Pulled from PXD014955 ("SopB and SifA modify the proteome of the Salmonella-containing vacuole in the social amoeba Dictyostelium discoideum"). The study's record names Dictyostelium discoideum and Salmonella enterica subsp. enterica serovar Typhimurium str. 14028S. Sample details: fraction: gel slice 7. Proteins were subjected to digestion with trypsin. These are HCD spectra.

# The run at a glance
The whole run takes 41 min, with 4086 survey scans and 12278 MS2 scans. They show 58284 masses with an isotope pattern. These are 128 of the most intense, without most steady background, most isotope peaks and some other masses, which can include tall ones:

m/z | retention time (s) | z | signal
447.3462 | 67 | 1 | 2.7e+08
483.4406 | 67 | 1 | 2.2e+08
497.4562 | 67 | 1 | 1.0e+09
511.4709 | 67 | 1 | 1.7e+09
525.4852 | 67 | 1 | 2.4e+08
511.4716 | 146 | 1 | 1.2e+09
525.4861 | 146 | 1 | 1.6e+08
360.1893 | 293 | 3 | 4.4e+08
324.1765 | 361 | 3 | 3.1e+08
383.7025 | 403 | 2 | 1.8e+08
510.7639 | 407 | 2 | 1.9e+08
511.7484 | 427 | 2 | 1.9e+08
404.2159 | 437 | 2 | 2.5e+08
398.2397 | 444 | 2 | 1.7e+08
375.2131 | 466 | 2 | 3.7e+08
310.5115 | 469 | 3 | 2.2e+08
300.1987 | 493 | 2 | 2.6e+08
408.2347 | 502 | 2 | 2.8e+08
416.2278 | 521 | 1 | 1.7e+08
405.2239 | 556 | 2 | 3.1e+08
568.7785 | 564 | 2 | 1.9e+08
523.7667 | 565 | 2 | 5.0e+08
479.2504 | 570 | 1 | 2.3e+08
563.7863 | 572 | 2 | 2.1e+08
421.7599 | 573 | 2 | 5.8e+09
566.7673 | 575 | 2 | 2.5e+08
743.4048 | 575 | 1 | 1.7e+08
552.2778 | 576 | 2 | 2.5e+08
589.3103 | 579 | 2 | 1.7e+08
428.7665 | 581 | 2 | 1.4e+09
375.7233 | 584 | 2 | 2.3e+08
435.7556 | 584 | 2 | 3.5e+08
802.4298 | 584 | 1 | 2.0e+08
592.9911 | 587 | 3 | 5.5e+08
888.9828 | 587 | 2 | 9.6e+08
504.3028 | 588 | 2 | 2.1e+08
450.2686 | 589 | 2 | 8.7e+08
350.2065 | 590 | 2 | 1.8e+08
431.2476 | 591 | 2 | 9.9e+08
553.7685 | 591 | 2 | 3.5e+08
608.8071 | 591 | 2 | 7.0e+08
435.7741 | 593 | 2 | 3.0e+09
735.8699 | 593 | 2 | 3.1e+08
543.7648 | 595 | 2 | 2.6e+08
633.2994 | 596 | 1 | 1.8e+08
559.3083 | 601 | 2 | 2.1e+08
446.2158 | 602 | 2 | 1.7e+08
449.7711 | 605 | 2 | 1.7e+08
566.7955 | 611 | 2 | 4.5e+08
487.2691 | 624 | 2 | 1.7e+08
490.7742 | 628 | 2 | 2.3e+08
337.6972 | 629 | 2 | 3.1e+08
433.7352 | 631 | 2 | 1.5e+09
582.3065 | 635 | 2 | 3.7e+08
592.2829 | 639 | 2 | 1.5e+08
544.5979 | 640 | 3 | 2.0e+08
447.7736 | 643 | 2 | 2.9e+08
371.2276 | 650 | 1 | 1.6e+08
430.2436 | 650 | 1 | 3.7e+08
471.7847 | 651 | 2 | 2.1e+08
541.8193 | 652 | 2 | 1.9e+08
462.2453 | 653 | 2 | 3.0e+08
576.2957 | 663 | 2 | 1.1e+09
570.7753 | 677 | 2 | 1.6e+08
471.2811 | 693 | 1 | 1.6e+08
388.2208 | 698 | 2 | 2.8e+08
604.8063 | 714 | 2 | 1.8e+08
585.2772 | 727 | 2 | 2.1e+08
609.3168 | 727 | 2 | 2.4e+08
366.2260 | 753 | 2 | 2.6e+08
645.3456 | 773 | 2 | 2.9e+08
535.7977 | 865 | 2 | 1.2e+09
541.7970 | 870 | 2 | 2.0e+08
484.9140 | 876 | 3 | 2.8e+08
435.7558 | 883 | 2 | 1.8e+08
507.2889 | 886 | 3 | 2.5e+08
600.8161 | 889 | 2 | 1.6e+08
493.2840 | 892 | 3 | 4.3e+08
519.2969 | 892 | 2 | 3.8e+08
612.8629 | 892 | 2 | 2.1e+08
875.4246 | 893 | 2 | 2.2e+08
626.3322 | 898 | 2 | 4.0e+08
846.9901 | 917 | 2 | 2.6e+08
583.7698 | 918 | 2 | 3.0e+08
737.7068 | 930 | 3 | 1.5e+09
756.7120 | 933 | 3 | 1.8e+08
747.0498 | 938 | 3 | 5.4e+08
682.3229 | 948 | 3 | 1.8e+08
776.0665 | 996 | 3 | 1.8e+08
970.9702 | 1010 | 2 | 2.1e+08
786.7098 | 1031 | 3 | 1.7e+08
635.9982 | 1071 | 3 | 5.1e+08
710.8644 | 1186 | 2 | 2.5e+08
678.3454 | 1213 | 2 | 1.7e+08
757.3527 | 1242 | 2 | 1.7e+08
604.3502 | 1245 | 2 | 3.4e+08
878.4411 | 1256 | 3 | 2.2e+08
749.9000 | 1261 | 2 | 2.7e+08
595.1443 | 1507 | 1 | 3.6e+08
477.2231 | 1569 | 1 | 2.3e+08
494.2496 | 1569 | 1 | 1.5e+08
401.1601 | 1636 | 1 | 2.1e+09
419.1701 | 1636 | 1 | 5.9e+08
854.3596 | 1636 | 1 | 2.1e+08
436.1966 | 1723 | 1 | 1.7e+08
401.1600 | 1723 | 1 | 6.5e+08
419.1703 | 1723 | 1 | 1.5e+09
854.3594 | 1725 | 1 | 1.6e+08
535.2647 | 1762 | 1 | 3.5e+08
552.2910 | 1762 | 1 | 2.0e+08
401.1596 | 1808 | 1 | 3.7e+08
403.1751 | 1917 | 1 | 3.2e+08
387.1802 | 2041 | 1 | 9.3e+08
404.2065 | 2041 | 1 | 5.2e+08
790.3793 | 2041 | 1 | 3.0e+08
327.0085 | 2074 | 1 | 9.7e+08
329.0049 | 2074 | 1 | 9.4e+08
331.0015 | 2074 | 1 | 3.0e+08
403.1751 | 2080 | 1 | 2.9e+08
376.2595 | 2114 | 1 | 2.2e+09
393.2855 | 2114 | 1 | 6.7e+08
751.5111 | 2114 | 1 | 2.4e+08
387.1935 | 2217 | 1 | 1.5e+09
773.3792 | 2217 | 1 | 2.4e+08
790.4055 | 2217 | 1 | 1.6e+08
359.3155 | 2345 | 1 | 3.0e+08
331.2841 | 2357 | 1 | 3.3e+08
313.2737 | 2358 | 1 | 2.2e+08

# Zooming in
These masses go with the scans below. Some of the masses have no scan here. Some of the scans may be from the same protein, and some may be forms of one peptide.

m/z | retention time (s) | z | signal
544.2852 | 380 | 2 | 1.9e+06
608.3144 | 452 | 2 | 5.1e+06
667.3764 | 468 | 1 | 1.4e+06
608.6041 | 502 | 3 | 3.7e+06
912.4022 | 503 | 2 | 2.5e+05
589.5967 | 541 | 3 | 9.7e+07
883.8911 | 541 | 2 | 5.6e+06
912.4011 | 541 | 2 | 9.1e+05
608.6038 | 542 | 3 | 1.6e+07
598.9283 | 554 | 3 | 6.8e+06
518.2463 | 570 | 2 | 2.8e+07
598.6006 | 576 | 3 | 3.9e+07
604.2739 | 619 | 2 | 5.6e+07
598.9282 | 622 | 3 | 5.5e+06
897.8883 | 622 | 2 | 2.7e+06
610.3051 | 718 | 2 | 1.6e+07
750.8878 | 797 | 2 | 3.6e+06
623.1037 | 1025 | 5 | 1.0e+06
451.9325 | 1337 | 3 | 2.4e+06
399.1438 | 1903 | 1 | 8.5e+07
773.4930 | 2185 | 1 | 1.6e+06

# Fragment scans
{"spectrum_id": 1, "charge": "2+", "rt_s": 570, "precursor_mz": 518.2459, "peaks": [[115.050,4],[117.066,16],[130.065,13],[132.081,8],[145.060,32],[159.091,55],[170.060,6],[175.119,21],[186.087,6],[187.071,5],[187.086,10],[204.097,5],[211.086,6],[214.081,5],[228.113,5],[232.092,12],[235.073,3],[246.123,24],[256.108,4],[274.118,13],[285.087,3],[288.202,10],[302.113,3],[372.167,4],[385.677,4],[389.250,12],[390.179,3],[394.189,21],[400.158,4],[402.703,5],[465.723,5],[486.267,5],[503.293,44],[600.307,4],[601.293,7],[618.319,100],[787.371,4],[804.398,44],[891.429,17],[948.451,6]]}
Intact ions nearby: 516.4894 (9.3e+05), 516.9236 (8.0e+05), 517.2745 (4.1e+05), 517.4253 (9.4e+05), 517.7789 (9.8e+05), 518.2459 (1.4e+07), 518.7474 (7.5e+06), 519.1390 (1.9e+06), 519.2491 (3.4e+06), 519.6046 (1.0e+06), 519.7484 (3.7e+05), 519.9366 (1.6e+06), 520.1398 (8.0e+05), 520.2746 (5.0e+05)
Peak assignments: 117.066 (a2); 145.060 (b2); 159.091 (imm. W); 175.119 (y1); 204.097 (a3); 214.081 (b3-18); 232.092 (b3); 246.123 (internal SW-28); 256.108 (internal SW-18); 274.118 (internal SW); 288.202 (y2); 302.113 (internal WD); 389.250 (y3); 394.189 (y6-17(2+)); 400.158 (b4-18); 402.703 (y6(2+)); 465.723 (y8-18(2+)); 486.267 (y4-17); 503.293 (y4); 600.307 (y5-18); 601.293 (y5-17); 618.319 (y5); 787.371 (y6-17); 804.398 (y6); 891.429 (y7); 948.451 (y8)
Suggested sequence: SGSWDNTLR, 99%

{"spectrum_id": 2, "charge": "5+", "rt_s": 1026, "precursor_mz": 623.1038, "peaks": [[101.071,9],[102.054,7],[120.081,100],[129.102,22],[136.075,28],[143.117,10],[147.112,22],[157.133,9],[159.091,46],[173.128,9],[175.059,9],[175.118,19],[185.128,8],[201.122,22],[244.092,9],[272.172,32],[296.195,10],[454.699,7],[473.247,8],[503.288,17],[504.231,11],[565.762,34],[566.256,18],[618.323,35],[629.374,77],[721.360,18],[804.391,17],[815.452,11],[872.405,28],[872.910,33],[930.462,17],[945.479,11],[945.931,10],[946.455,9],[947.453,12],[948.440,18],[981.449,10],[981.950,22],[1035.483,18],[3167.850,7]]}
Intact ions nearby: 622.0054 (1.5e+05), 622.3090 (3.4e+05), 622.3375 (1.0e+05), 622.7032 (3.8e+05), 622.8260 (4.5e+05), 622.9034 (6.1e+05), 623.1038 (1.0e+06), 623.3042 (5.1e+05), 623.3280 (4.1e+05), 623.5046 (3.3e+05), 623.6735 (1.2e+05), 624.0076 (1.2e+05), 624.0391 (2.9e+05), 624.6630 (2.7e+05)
Peak assignments: 101.071 (imm. Q); 120.081 (imm. F); 157.133 (internal AL-28); 159.091 (imm. W); 173.128 (internal IS-28); 175.118 (y1); 185.128 (internal AL); 201.122 (internal IS); 244.092 (internal QD); 454.699 (b8(2+)); 503.288 (y4); 504.231 (b9(2+)); 566.256 (b5); 618.323 (y5); 721.360 (b20(3+)); 804.391 (y6); 872.405 (b16(2+)); 872.910 (b16(2+) isotope); 945.931 (b17(2+)); 948.440 (y8); 981.449 (b18(2+)); 981.950 (b18(2+) isotope); 1035.483 (y9)
Suggested sequence: GHSHFVQDVVISHDGQFALSGSWDNTLR isolated at M+2, 90%

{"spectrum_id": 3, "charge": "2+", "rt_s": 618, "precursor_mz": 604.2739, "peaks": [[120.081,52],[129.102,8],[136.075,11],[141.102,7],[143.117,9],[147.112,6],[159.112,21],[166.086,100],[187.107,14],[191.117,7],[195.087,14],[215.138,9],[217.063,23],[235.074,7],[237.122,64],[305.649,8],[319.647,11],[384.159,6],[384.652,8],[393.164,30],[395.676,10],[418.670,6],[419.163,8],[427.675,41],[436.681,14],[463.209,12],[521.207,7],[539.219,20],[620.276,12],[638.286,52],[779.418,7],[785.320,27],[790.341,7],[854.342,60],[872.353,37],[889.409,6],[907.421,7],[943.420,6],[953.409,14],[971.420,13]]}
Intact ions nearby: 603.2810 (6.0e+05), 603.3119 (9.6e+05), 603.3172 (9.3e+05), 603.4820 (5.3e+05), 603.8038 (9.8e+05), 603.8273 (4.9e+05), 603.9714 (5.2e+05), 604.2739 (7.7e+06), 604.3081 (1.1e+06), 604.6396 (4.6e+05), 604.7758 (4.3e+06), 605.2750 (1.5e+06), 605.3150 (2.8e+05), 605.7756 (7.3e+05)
Peak assignments: 120.081 (imm. F); 159.112 (internal SV-28); 166.086 (y1); 187.107 (internal SV); 195.087 (b2); 217.063 (internal M(+15.99)S-18); 235.074 (internal M(+15.99)S); 237.122 (y2); 319.647 (b6(2+)); 384.159 (b7-18(2+)); 384.652 (b7-17(2+)); 393.164 (b7(2+)); 427.675 (b8-18(2+)); 436.681 (b8(2+)); 521.207 (b5-18); 539.219 (b5); 620.276 (b6-18); 638.286 (b6); 785.320 (b7); 854.342 (b8-18); 872.353 (b8); 907.421 (b9-64); 943.420 (a9); 953.409 (b9-18); 971.420 (b9)
Suggested sequence: GHTQDVM(+15.99)SVAF, 99%

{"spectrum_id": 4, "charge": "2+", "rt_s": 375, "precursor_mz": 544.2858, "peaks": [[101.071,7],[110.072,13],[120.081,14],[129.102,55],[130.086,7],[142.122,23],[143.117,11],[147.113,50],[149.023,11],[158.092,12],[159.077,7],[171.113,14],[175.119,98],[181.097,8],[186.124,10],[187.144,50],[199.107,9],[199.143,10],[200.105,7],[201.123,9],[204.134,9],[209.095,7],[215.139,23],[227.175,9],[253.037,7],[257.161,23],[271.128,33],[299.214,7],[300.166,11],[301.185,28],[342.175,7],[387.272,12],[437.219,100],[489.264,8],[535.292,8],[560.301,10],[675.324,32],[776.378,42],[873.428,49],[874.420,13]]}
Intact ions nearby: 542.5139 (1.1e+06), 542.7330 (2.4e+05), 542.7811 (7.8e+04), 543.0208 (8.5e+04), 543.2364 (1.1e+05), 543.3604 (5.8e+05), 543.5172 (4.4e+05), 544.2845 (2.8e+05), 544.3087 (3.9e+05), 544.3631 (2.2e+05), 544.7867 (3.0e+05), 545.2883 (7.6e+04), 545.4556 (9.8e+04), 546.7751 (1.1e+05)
Peak assignments: 129.102 (y1-18); 130.086 (y1-17); 147.113 (y1); 171.113 (internal TP-28); 181.097 (internal TP-18); 186.124 (y2-18); 187.144 (a2); 199.107 (internal TP); 204.134 (y2); 215.139 (b2); 301.185 (y3); 437.219 (y9(2+)); 489.264 (y5); 560.301 (y6); 675.324 (y7); 776.378 (y8); 873.428 (y9)
Suggested sequence: LTPTDATSPGK, 99%

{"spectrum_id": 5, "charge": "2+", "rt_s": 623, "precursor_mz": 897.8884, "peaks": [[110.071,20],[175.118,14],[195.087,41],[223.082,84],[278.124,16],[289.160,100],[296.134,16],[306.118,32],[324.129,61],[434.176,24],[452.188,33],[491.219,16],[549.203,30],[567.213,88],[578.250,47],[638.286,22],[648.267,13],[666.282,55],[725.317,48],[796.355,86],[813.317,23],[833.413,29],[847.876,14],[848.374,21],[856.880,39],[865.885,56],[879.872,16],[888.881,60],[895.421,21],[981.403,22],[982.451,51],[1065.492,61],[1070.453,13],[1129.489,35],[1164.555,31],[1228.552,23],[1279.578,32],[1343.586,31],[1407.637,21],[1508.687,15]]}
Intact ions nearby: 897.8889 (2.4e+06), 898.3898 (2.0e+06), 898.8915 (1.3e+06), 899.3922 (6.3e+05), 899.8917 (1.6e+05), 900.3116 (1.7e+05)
Peak assignments: 110.071 (imm. H); 175.118 (y1); 195.087 (a2); 223.082 (b2); 289.160 (y2); 296.134 (a3); 306.118 (b3-18); 324.129 (b3); 434.176 (b4-18); 452.188 (b4); 491.219 (y4); 549.203 (b5-18); 567.213 (b5); 578.250 (y5); 638.286 (a6); 648.267 (b6-18); 666.282 (b6); 725.317 (y6); 796.355 (y7); 813.317 (b7); 865.885 (p-64(2+)); 888.881 (p-18(2+)); 895.421 (y8); 981.403 (b9-18); 982.451 (y9); 1065.492 (y10-64); 1070.453 (b10); 1129.489 (y10); 1164.555 (y11-64); 1228.552 (y11); 1279.578 (y12-64); 1343.586 (y12); 1407.637 (y13-64); 1508.687 (y14-64)
Suggested sequence: (+27.99)-GHTQDVM(+15.99)SVAFSSDNR, 90%

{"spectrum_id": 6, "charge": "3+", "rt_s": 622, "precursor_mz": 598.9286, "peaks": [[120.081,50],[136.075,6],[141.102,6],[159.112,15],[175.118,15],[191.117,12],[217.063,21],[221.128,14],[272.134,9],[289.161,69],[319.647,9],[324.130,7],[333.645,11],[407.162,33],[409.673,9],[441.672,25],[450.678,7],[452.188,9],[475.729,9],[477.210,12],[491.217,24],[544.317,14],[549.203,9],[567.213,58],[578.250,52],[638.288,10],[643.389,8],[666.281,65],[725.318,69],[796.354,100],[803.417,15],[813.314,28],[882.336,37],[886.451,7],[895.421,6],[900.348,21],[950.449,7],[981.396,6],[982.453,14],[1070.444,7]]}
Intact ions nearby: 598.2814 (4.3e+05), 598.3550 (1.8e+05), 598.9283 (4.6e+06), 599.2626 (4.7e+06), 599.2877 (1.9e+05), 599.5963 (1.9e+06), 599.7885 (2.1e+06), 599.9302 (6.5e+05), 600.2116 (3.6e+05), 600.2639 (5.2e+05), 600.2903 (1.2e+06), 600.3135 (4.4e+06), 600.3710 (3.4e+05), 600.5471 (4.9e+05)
The same neutral mass as scan 5, in a different charge state and at about the same time. Shared peaks include that scan's y1, y2, y4, y5, y6, y7, y8 and y9.
Peak assignments: 120.081 (imm. F); 175.118 (y1); 272.134 (y2-17); 289.161 (y2); 324.130 (b3); 333.645 (b6(2+)); 407.162 (b7(2+)); 441.672 (b8-18(2+)); 450.678 (b8(2+)); 452.188 (b4); 491.217 (y4); 549.203 (b5-18); 567.213 (b5); 578.250 (y5); 638.288 (a6); 666.281 (b6); 725.318 (y6); 796.354 (y7); 813.314 (b7); 882.336 (b8-18); 895.421 (y8); 900.348 (b8); 981.396 (b9-18); 982.453 (y9); 1070.444 (b10)
Suggested sequence: (+27.99)-GHTQDVM(+15.99)SVAFSSDNR, 85%; else none of these, 15%

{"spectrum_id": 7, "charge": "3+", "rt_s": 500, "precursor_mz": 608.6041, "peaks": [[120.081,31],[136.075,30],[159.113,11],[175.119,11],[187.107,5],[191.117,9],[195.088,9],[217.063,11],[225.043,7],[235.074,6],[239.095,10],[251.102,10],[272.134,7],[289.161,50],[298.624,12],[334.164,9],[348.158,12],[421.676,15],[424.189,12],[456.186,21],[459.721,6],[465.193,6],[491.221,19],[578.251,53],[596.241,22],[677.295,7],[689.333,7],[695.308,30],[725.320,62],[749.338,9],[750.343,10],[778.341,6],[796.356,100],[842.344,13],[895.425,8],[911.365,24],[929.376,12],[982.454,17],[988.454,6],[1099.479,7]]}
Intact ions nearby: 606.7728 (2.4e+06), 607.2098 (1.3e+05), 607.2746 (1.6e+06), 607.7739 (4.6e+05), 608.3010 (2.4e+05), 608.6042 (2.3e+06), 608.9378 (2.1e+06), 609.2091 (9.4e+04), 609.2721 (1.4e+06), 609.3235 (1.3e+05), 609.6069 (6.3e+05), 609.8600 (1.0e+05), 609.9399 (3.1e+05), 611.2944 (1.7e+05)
Compared with scan 6, the neutral mass is about 29.03 Da heavier. Shared peaks include that scan's y1, y2, y4, y5, y6, y7, y8 and y9. Moved by the same mass, divided by the ion's charge: that scan's b5 to 596.241, b6 to 695.308, b6(2+) to 348.158, b7 to 842.344, b7(2+) to 421.676.
Peak assignments: 120.081 (imm. F); 159.113 (internal SV-28); 175.119 (y1); 187.107 (internal SV); 195.088 (b2); 217.063 (internal M(+15.99)S-18); 235.074 (internal M(+15.99)S); 272.134 (y2-17); 289.161 (y2); 298.624 (b5(2+)); 348.158 (b6(2+)); 421.676 (b7(2+)); 424.189 (b4); 456.186 (b8-18(2+)); 465.193 (b8(2+)); 491.221 (y4); 578.251 (y5); 596.241 (b5); 677.295 (b6-18); 695.308 (b6); 725.320 (y6); 778.341 (y7-18); 796.356 (y7); 842.344 (b7); 895.425 (y8); 911.365 (b8-18); 929.376 (b8); 982.454 (y9); 1099.479 (b10)
Suggested sequence: GHTQD(+57.02)VM(+15.99)SVAFSSDNR, 85%; else none of these, 15%

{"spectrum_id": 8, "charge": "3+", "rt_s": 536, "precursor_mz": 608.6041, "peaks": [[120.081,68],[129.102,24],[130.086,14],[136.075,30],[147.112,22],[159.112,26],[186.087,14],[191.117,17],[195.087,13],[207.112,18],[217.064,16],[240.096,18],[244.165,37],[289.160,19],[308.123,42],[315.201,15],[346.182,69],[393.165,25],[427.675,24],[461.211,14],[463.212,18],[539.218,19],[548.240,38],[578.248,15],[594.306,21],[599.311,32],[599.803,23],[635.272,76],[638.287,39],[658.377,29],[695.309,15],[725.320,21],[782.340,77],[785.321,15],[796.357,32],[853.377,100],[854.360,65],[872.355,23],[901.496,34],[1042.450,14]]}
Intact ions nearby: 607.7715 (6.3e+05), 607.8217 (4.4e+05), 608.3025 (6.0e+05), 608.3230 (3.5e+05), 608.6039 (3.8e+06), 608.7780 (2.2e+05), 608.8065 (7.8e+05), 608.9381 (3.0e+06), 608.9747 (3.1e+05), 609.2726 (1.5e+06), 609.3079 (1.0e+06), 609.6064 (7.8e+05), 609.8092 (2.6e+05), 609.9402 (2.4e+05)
Relative to scan 3, this peptide measures about 616.26 Da heavier. Shared peaks include scan 3's b2, b5, b6, b7, b7(2+) and b8. Moved by the same mass: that scan's y1 to 782.340 (y6 here), y2 to 853.377 (y7 here).
Peak assignments: 120.081 (imm. F); 195.087 (b2); 289.160 (y2); 393.165 (b7(2+)); 427.675 (b8-18(2+)); 461.211 (y3); 539.218 (b5); 548.240 (y4); 635.272 (y5); 638.287 (b6); 782.340 (y6); 785.321 (b7); 853.377 (y7); 872.355 (b8); 1042.450 (b10)
Suggested sequence: GHTQDVM(+15.99)SVAFSSD(+57.02)NR, 65%; else none of these, 35%

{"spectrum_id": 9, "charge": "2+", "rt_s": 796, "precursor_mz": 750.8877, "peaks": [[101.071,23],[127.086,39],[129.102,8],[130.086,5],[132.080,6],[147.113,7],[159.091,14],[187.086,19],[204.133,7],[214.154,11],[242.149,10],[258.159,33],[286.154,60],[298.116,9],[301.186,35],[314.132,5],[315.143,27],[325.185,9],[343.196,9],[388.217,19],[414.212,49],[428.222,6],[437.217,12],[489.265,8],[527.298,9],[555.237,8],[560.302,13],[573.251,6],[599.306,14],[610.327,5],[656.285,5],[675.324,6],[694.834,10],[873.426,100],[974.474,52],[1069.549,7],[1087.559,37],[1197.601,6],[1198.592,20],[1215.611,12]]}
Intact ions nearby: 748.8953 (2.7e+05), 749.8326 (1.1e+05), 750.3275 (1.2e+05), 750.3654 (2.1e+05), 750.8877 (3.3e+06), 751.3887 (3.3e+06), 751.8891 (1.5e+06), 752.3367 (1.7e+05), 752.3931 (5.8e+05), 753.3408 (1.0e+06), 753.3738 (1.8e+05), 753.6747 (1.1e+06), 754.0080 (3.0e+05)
Relative to scan 4, the neutral mass is about 413.20 Da heavier. The peaks in common include scan 4's y1, y2, y3, y5, y6, y7, y9 and y9(2+).
Peak assignments: 101.071 (imm. Q); 129.102 (y1-18); 130.086 (y1-17); 147.113 (y1); 159.091 (imm. W); 204.133 (y2); 214.154 (internal QL-28); 242.149 (internal QL); 258.159 (a2); 286.154 (b2); 301.186 (y3); 314.132 (internal PTD); 315.143 (internal WQ); 325.185 (internal QLT-18); 343.196 (internal QLT); 388.217 (y4); 414.212 (b3); 437.217 (y9(2+)); 489.265 (y5); 527.298 (b4); 560.302 (y6); 573.251 (internal PTDATS); 599.306 (y12-18(2+)); 610.327 (b5-18); 675.324 (y7); 873.426 (y9); 974.474 (y10); 1069.549 (y11-18); 1087.559 (y11); 1197.601 (y12-18); 1198.592 (y12-17); 1215.611 (y12)
Suggested sequence: VWQLTPTDATSPGK, 99%

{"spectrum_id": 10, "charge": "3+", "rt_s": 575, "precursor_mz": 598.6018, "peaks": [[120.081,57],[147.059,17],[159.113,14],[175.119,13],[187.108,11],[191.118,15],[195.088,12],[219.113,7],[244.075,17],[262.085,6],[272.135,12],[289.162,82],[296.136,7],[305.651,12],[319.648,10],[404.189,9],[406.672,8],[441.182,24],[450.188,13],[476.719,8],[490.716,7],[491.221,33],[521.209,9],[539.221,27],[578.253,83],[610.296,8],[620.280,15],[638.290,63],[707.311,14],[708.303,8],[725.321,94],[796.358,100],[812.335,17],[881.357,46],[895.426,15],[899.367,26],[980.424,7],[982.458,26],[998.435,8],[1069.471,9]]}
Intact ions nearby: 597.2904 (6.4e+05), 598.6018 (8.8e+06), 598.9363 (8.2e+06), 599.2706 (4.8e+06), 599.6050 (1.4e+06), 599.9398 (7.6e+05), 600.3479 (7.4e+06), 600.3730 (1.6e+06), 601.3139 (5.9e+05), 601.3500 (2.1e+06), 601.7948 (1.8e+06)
Peak assignments: no ion series assigned
Suggested sequence: unidentified

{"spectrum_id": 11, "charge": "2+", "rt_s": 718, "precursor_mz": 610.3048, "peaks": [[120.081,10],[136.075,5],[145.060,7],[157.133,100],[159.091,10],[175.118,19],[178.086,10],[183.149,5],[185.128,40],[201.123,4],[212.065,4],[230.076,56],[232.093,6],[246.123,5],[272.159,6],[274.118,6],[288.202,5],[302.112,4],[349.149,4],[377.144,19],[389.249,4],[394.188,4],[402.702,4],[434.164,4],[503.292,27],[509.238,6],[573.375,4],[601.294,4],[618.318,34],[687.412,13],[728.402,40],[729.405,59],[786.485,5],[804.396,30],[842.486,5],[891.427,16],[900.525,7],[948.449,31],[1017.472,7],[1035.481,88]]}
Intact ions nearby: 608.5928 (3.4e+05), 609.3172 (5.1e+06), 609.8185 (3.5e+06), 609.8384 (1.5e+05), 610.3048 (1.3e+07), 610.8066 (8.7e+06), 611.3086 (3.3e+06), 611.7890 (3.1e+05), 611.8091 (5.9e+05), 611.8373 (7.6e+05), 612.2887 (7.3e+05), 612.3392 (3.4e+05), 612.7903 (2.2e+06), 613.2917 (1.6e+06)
Against scan 1, the neutral mass is about 184.12 Da heavier. Shared peaks include scan 1's y2, y3, y4, y5, y6, y6(2+), y7 and y8.
Peak assignments: 145.060 (internal SG); 157.133 (a2); 159.091 (imm. W); 175.118 (y1); 185.128 (b2); 201.123 (internal LS); 230.076 (internal DN); 232.093 (internal SGS); 246.123 (internal SW-28); 272.159 (b3); 274.118 (internal SW); 288.202 (y2); 302.112 (internal WD); 389.249 (y3); 394.188 (y6-17(2+)); 402.702 (y6(2+)); 503.292 (y4); 509.238 (y9-18(2+)); 601.294 (p-18(2+)); 618.318 (y5); 804.396 (y6); 891.427 (y7); 948.449 (y8); 1017.472 (y9-18); 1035.481 (y9)
Suggested sequence: ALSGSWDNTLR, 99%

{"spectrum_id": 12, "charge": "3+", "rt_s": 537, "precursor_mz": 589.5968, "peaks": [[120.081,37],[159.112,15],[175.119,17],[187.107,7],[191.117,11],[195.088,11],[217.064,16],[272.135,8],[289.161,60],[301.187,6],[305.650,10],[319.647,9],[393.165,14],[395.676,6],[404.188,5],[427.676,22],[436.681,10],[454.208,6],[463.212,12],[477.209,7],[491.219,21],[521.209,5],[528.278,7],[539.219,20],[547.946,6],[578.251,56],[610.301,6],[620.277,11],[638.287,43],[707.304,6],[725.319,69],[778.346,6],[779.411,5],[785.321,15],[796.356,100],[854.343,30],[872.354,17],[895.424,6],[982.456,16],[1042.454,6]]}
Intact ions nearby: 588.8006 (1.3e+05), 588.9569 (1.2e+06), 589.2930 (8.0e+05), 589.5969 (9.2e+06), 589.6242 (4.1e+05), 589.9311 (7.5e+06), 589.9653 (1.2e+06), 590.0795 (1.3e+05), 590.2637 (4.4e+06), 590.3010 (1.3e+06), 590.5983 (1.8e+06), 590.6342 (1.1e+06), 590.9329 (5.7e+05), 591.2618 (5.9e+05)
Compared with scan 7, the neutral mass is about 57.02 Da lighter. Recurring here: scan 7's y1, y2, y4, y5, y6, y7, y8 and y9. Shifted by that mass, divided by the ion's charge: that scan's b5 to 539.219, b6 to 638.287, b6(2+) to 319.647, b7 to 785.321, b7(2+) to 393.165.
Peak assignments: 120.081 (imm. F); 159.112 (internal SV-28); 175.119 (y1); 187.107 (internal SV); 195.088 (b2); 272.135 (y2-17); 289.161 (y2); 319.647 (b6(2+)); 393.165 (b7(2+)); 404.188 (y3); 427.676 (b8-18(2+)); 436.681 (b8(2+)); 477.209 (b9-18(2+)); 491.219 (y4); 521.209 (b5-18); 539.219 (b5); 578.251 (y5); 620.277 (b6-18); 638.287 (b6); 707.304 (y6-18); 725.319 (y6); 778.346 (y7-18); 785.321 (b7); 796.356 (y7); 854.343 (b8-18); 872.354 (b8); 895.424 (y8); 982.456 (y9); 1042.454 (b10)
Suggested sequence: GHTQDVM(+15.99)SVAFSSDNR, 99%

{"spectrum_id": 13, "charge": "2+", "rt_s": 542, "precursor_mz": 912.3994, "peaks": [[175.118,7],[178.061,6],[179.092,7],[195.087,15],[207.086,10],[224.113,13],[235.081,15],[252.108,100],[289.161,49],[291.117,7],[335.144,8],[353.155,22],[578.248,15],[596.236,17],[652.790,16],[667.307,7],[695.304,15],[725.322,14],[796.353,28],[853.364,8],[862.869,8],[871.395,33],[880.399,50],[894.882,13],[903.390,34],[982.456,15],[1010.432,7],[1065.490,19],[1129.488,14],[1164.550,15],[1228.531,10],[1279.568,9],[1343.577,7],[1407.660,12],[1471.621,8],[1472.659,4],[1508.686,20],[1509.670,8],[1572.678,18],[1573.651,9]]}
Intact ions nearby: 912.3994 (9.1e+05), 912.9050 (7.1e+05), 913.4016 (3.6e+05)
Peak assignments: 175.118 (y1); 224.113 (a2); 252.108 (b2); 289.161 (y2); 335.144 (b3-18); 353.155 (b3); 578.248 (y5); 596.236 (b5); 667.307 (b12(2+)); 695.304 (b6); 725.322 (y6); 796.353 (y7); 880.399 (p-64(2+)); 903.390 (p-18(2+)); 982.456 (y9); 1010.432 (b9-18); 1065.490 (y10-64); 1129.488 (y10); 1164.550 (y11-64); 1228.531 (b11-18); 1343.577 (y12); 1471.621 (y13); 1508.686 (y14-64); 1572.678 (y14)
Suggested sequence: (+57.02)-GHTQDVM(+15.99)SVAFSSDNR, 45%; else GH(+57.02)TQDVM(+15.99)SVAFSSDNR, 30%; else none of these, 25%
Same sequence; the site is what is uncertain.

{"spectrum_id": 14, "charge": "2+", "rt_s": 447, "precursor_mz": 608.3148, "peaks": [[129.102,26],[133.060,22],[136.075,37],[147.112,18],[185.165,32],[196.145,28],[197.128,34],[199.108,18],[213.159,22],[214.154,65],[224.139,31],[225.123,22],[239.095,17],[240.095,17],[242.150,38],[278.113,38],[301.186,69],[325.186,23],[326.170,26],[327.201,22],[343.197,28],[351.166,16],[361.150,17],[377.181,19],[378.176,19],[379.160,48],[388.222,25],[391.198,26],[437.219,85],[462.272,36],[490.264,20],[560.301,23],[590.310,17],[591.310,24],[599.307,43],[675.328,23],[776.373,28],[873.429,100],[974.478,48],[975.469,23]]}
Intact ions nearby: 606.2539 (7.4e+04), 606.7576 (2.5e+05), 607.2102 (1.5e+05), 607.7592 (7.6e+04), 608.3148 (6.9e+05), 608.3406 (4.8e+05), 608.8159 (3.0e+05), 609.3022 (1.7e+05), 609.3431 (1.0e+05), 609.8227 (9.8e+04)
Compared with scan 4, this peptide measures about 128.06 Da heavier. Recurring here: that scan's y1, y3, y6, y7, y8, y9 and y9(2+). Moved by the same mass: that scan's b2 to 343.197 (b3 here).
Peak assignments: 129.102 (y1-18); 147.112 (y1); 199.108 (internal TP); 214.154 (a2); 224.139 (b2-18); 225.123 (b2-17); 242.150 (b2); 301.186 (y3); 325.186 (b3-18); 326.170 (b3-17); 343.197 (b3); 388.222 (y4); 437.219 (y9(2+)); 560.301 (y6); 599.307 (p-18(2+)); 675.328 (y7); 776.373 (y8); 873.429 (y9); 974.478 (y10)
Suggested sequence: QLTPTDATSPGK, 99%

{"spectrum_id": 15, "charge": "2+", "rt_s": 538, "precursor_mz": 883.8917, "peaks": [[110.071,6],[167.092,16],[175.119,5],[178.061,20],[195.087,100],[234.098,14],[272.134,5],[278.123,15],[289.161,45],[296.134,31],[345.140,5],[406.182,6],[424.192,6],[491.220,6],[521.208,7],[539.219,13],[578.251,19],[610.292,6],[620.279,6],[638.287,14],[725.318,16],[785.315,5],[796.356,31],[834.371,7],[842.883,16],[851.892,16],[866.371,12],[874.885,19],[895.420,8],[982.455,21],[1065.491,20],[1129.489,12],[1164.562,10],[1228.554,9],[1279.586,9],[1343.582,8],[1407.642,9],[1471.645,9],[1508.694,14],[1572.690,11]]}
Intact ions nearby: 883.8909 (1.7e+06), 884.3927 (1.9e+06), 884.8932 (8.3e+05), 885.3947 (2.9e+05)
The same neutral mass as scan 12, at another charge and at about the same time. The peaks in common include that scan's y1, y2, y4, y5, y6, y7, y8 and y9.
Peak assignments: 110.071 (imm. H); 167.092 (a2); 175.119 (y1); 195.087 (b2); 272.134 (y2-17); 278.123 (b3-18); 289.161 (y2); 296.134 (b3); 345.140 (internal TQD); 406.182 (b4-18); 424.192 (b4); 491.220 (y4); 521.208 (b5-18); 539.219 (b5); 578.251 (y5); 610.292 (a6); 620.279 (b6-18); 638.287 (b6); 725.318 (y6); 785.315 (b7); 796.356 (y7); 851.892 (p-64(2+)); 874.885 (p-18(2+)); 895.420 (y8); 982.455 (y9); 1065.491 (y10-64); 1129.489 (y10); 1164.562 (y11-64); 1228.554 (y11); 1279.586 (y12-64); 1343.582 (y12); 1407.642 (y13-64); 1471.645 (y13); 1508.694 (y14-64); 1572.690 (y14)
Suggested sequence: GHTQDVM(+15.99)SVAFSSDNR, 99%

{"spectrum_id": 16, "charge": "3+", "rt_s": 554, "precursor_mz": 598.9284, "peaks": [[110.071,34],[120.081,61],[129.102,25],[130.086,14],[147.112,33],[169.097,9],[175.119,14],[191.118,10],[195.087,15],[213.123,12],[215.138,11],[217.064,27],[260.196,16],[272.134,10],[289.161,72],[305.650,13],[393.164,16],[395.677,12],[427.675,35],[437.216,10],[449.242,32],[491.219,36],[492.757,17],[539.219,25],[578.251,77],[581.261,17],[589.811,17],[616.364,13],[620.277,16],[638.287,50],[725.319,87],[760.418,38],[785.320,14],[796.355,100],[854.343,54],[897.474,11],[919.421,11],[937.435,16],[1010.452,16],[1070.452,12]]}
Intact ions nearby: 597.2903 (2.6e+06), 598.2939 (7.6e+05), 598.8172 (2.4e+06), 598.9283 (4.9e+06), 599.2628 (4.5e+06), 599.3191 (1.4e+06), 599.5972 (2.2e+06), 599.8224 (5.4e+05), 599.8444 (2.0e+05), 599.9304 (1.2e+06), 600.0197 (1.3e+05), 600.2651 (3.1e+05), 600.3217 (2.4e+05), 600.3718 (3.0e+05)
The same precursor as scan 6. A modification may sit on another residue here, which would move the fragments between the two sites. The peaks in common include scan 6's b10, y1, y2, y4, y5, y6 and y7.
Peak assignments: 110.071 (imm. H); 120.081 (imm. F); 175.119 (y1); 195.087 (b2); 272.134 (y2-17); 289.161 (y2); 393.164 (b7(2+)); 491.219 (y4); 539.219 (b5); 578.251 (y5); 620.277 (b6-18); 638.287 (b6); 725.319 (y6); 785.320 (b7); 796.355 (y7); 1010.452 (y9); 1070.452 (b10)
Suggested sequence: GHTQDVM(+15.99)S(+27.99)VAFSSDNR, 75%; else none of these, 25%

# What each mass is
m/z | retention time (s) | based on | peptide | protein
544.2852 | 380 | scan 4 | LTPTDATSPGK | gpbB
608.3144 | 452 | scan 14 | QLTPTDATSPGK | gpbB
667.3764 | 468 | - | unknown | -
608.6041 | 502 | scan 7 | GHTQD(+57.02)VM(+15.99)SVAFSSDNR | gpbB
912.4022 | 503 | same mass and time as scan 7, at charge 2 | GHTQD(+57.02)VM(+15.99)SVAFSSDNR | gpbB
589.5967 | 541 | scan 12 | GHTQDVM(+15.99)SVAFSSDNR | gpbB
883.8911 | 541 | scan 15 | GHTQDVM(+15.99)SVAFSSDNR | gpbB
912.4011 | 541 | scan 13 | (+57.02)-GHTQDVM(+15.99)SVAFSSDNR (only a guess) | gpbB, if the peptide is right
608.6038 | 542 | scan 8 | GHTQDVM(+15.99)SVAFSSD(+57.02)NR (uncertain) | gpbB, if the peptide is right
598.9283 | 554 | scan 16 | GHTQDVM(+15.99)S(+27.99)VAFSSDNR (uncertain) | gpbB, if the peptide is right
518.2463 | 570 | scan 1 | SGSWDNTLR | gpbB
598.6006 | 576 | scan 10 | unknown | -
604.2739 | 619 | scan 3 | GHTQDVM(+15.99)SVAF | gpbB
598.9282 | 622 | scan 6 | (+27.99)-GHTQDVM(+15.99)SVAFSSDNR | gpbB
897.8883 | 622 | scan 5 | (+27.99)-GHTQDVM(+15.99)SVAFSSDNR | gpbB
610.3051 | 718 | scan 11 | ALSGSWDNTLR | gpbB
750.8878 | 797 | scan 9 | VWQLTPTDATSPGK | gpbB
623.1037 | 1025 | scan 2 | GHSHFVQDVVISHDGQFALSGSWDNTLR isolated at M+2 | gpbB
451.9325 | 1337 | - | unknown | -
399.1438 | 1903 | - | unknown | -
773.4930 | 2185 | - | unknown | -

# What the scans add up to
- Scans 1, 2, 3, 4, 5, 6, 7, 9, 11, 12, 14 and 15: 8 peptides of Small ribosomal subunit protein RACK1 (gpbB, P46800). These scans cover residues 48-61, 68-95 and 110-125 of its 329 residues. Scans 8, 13 and 16 may belong here too.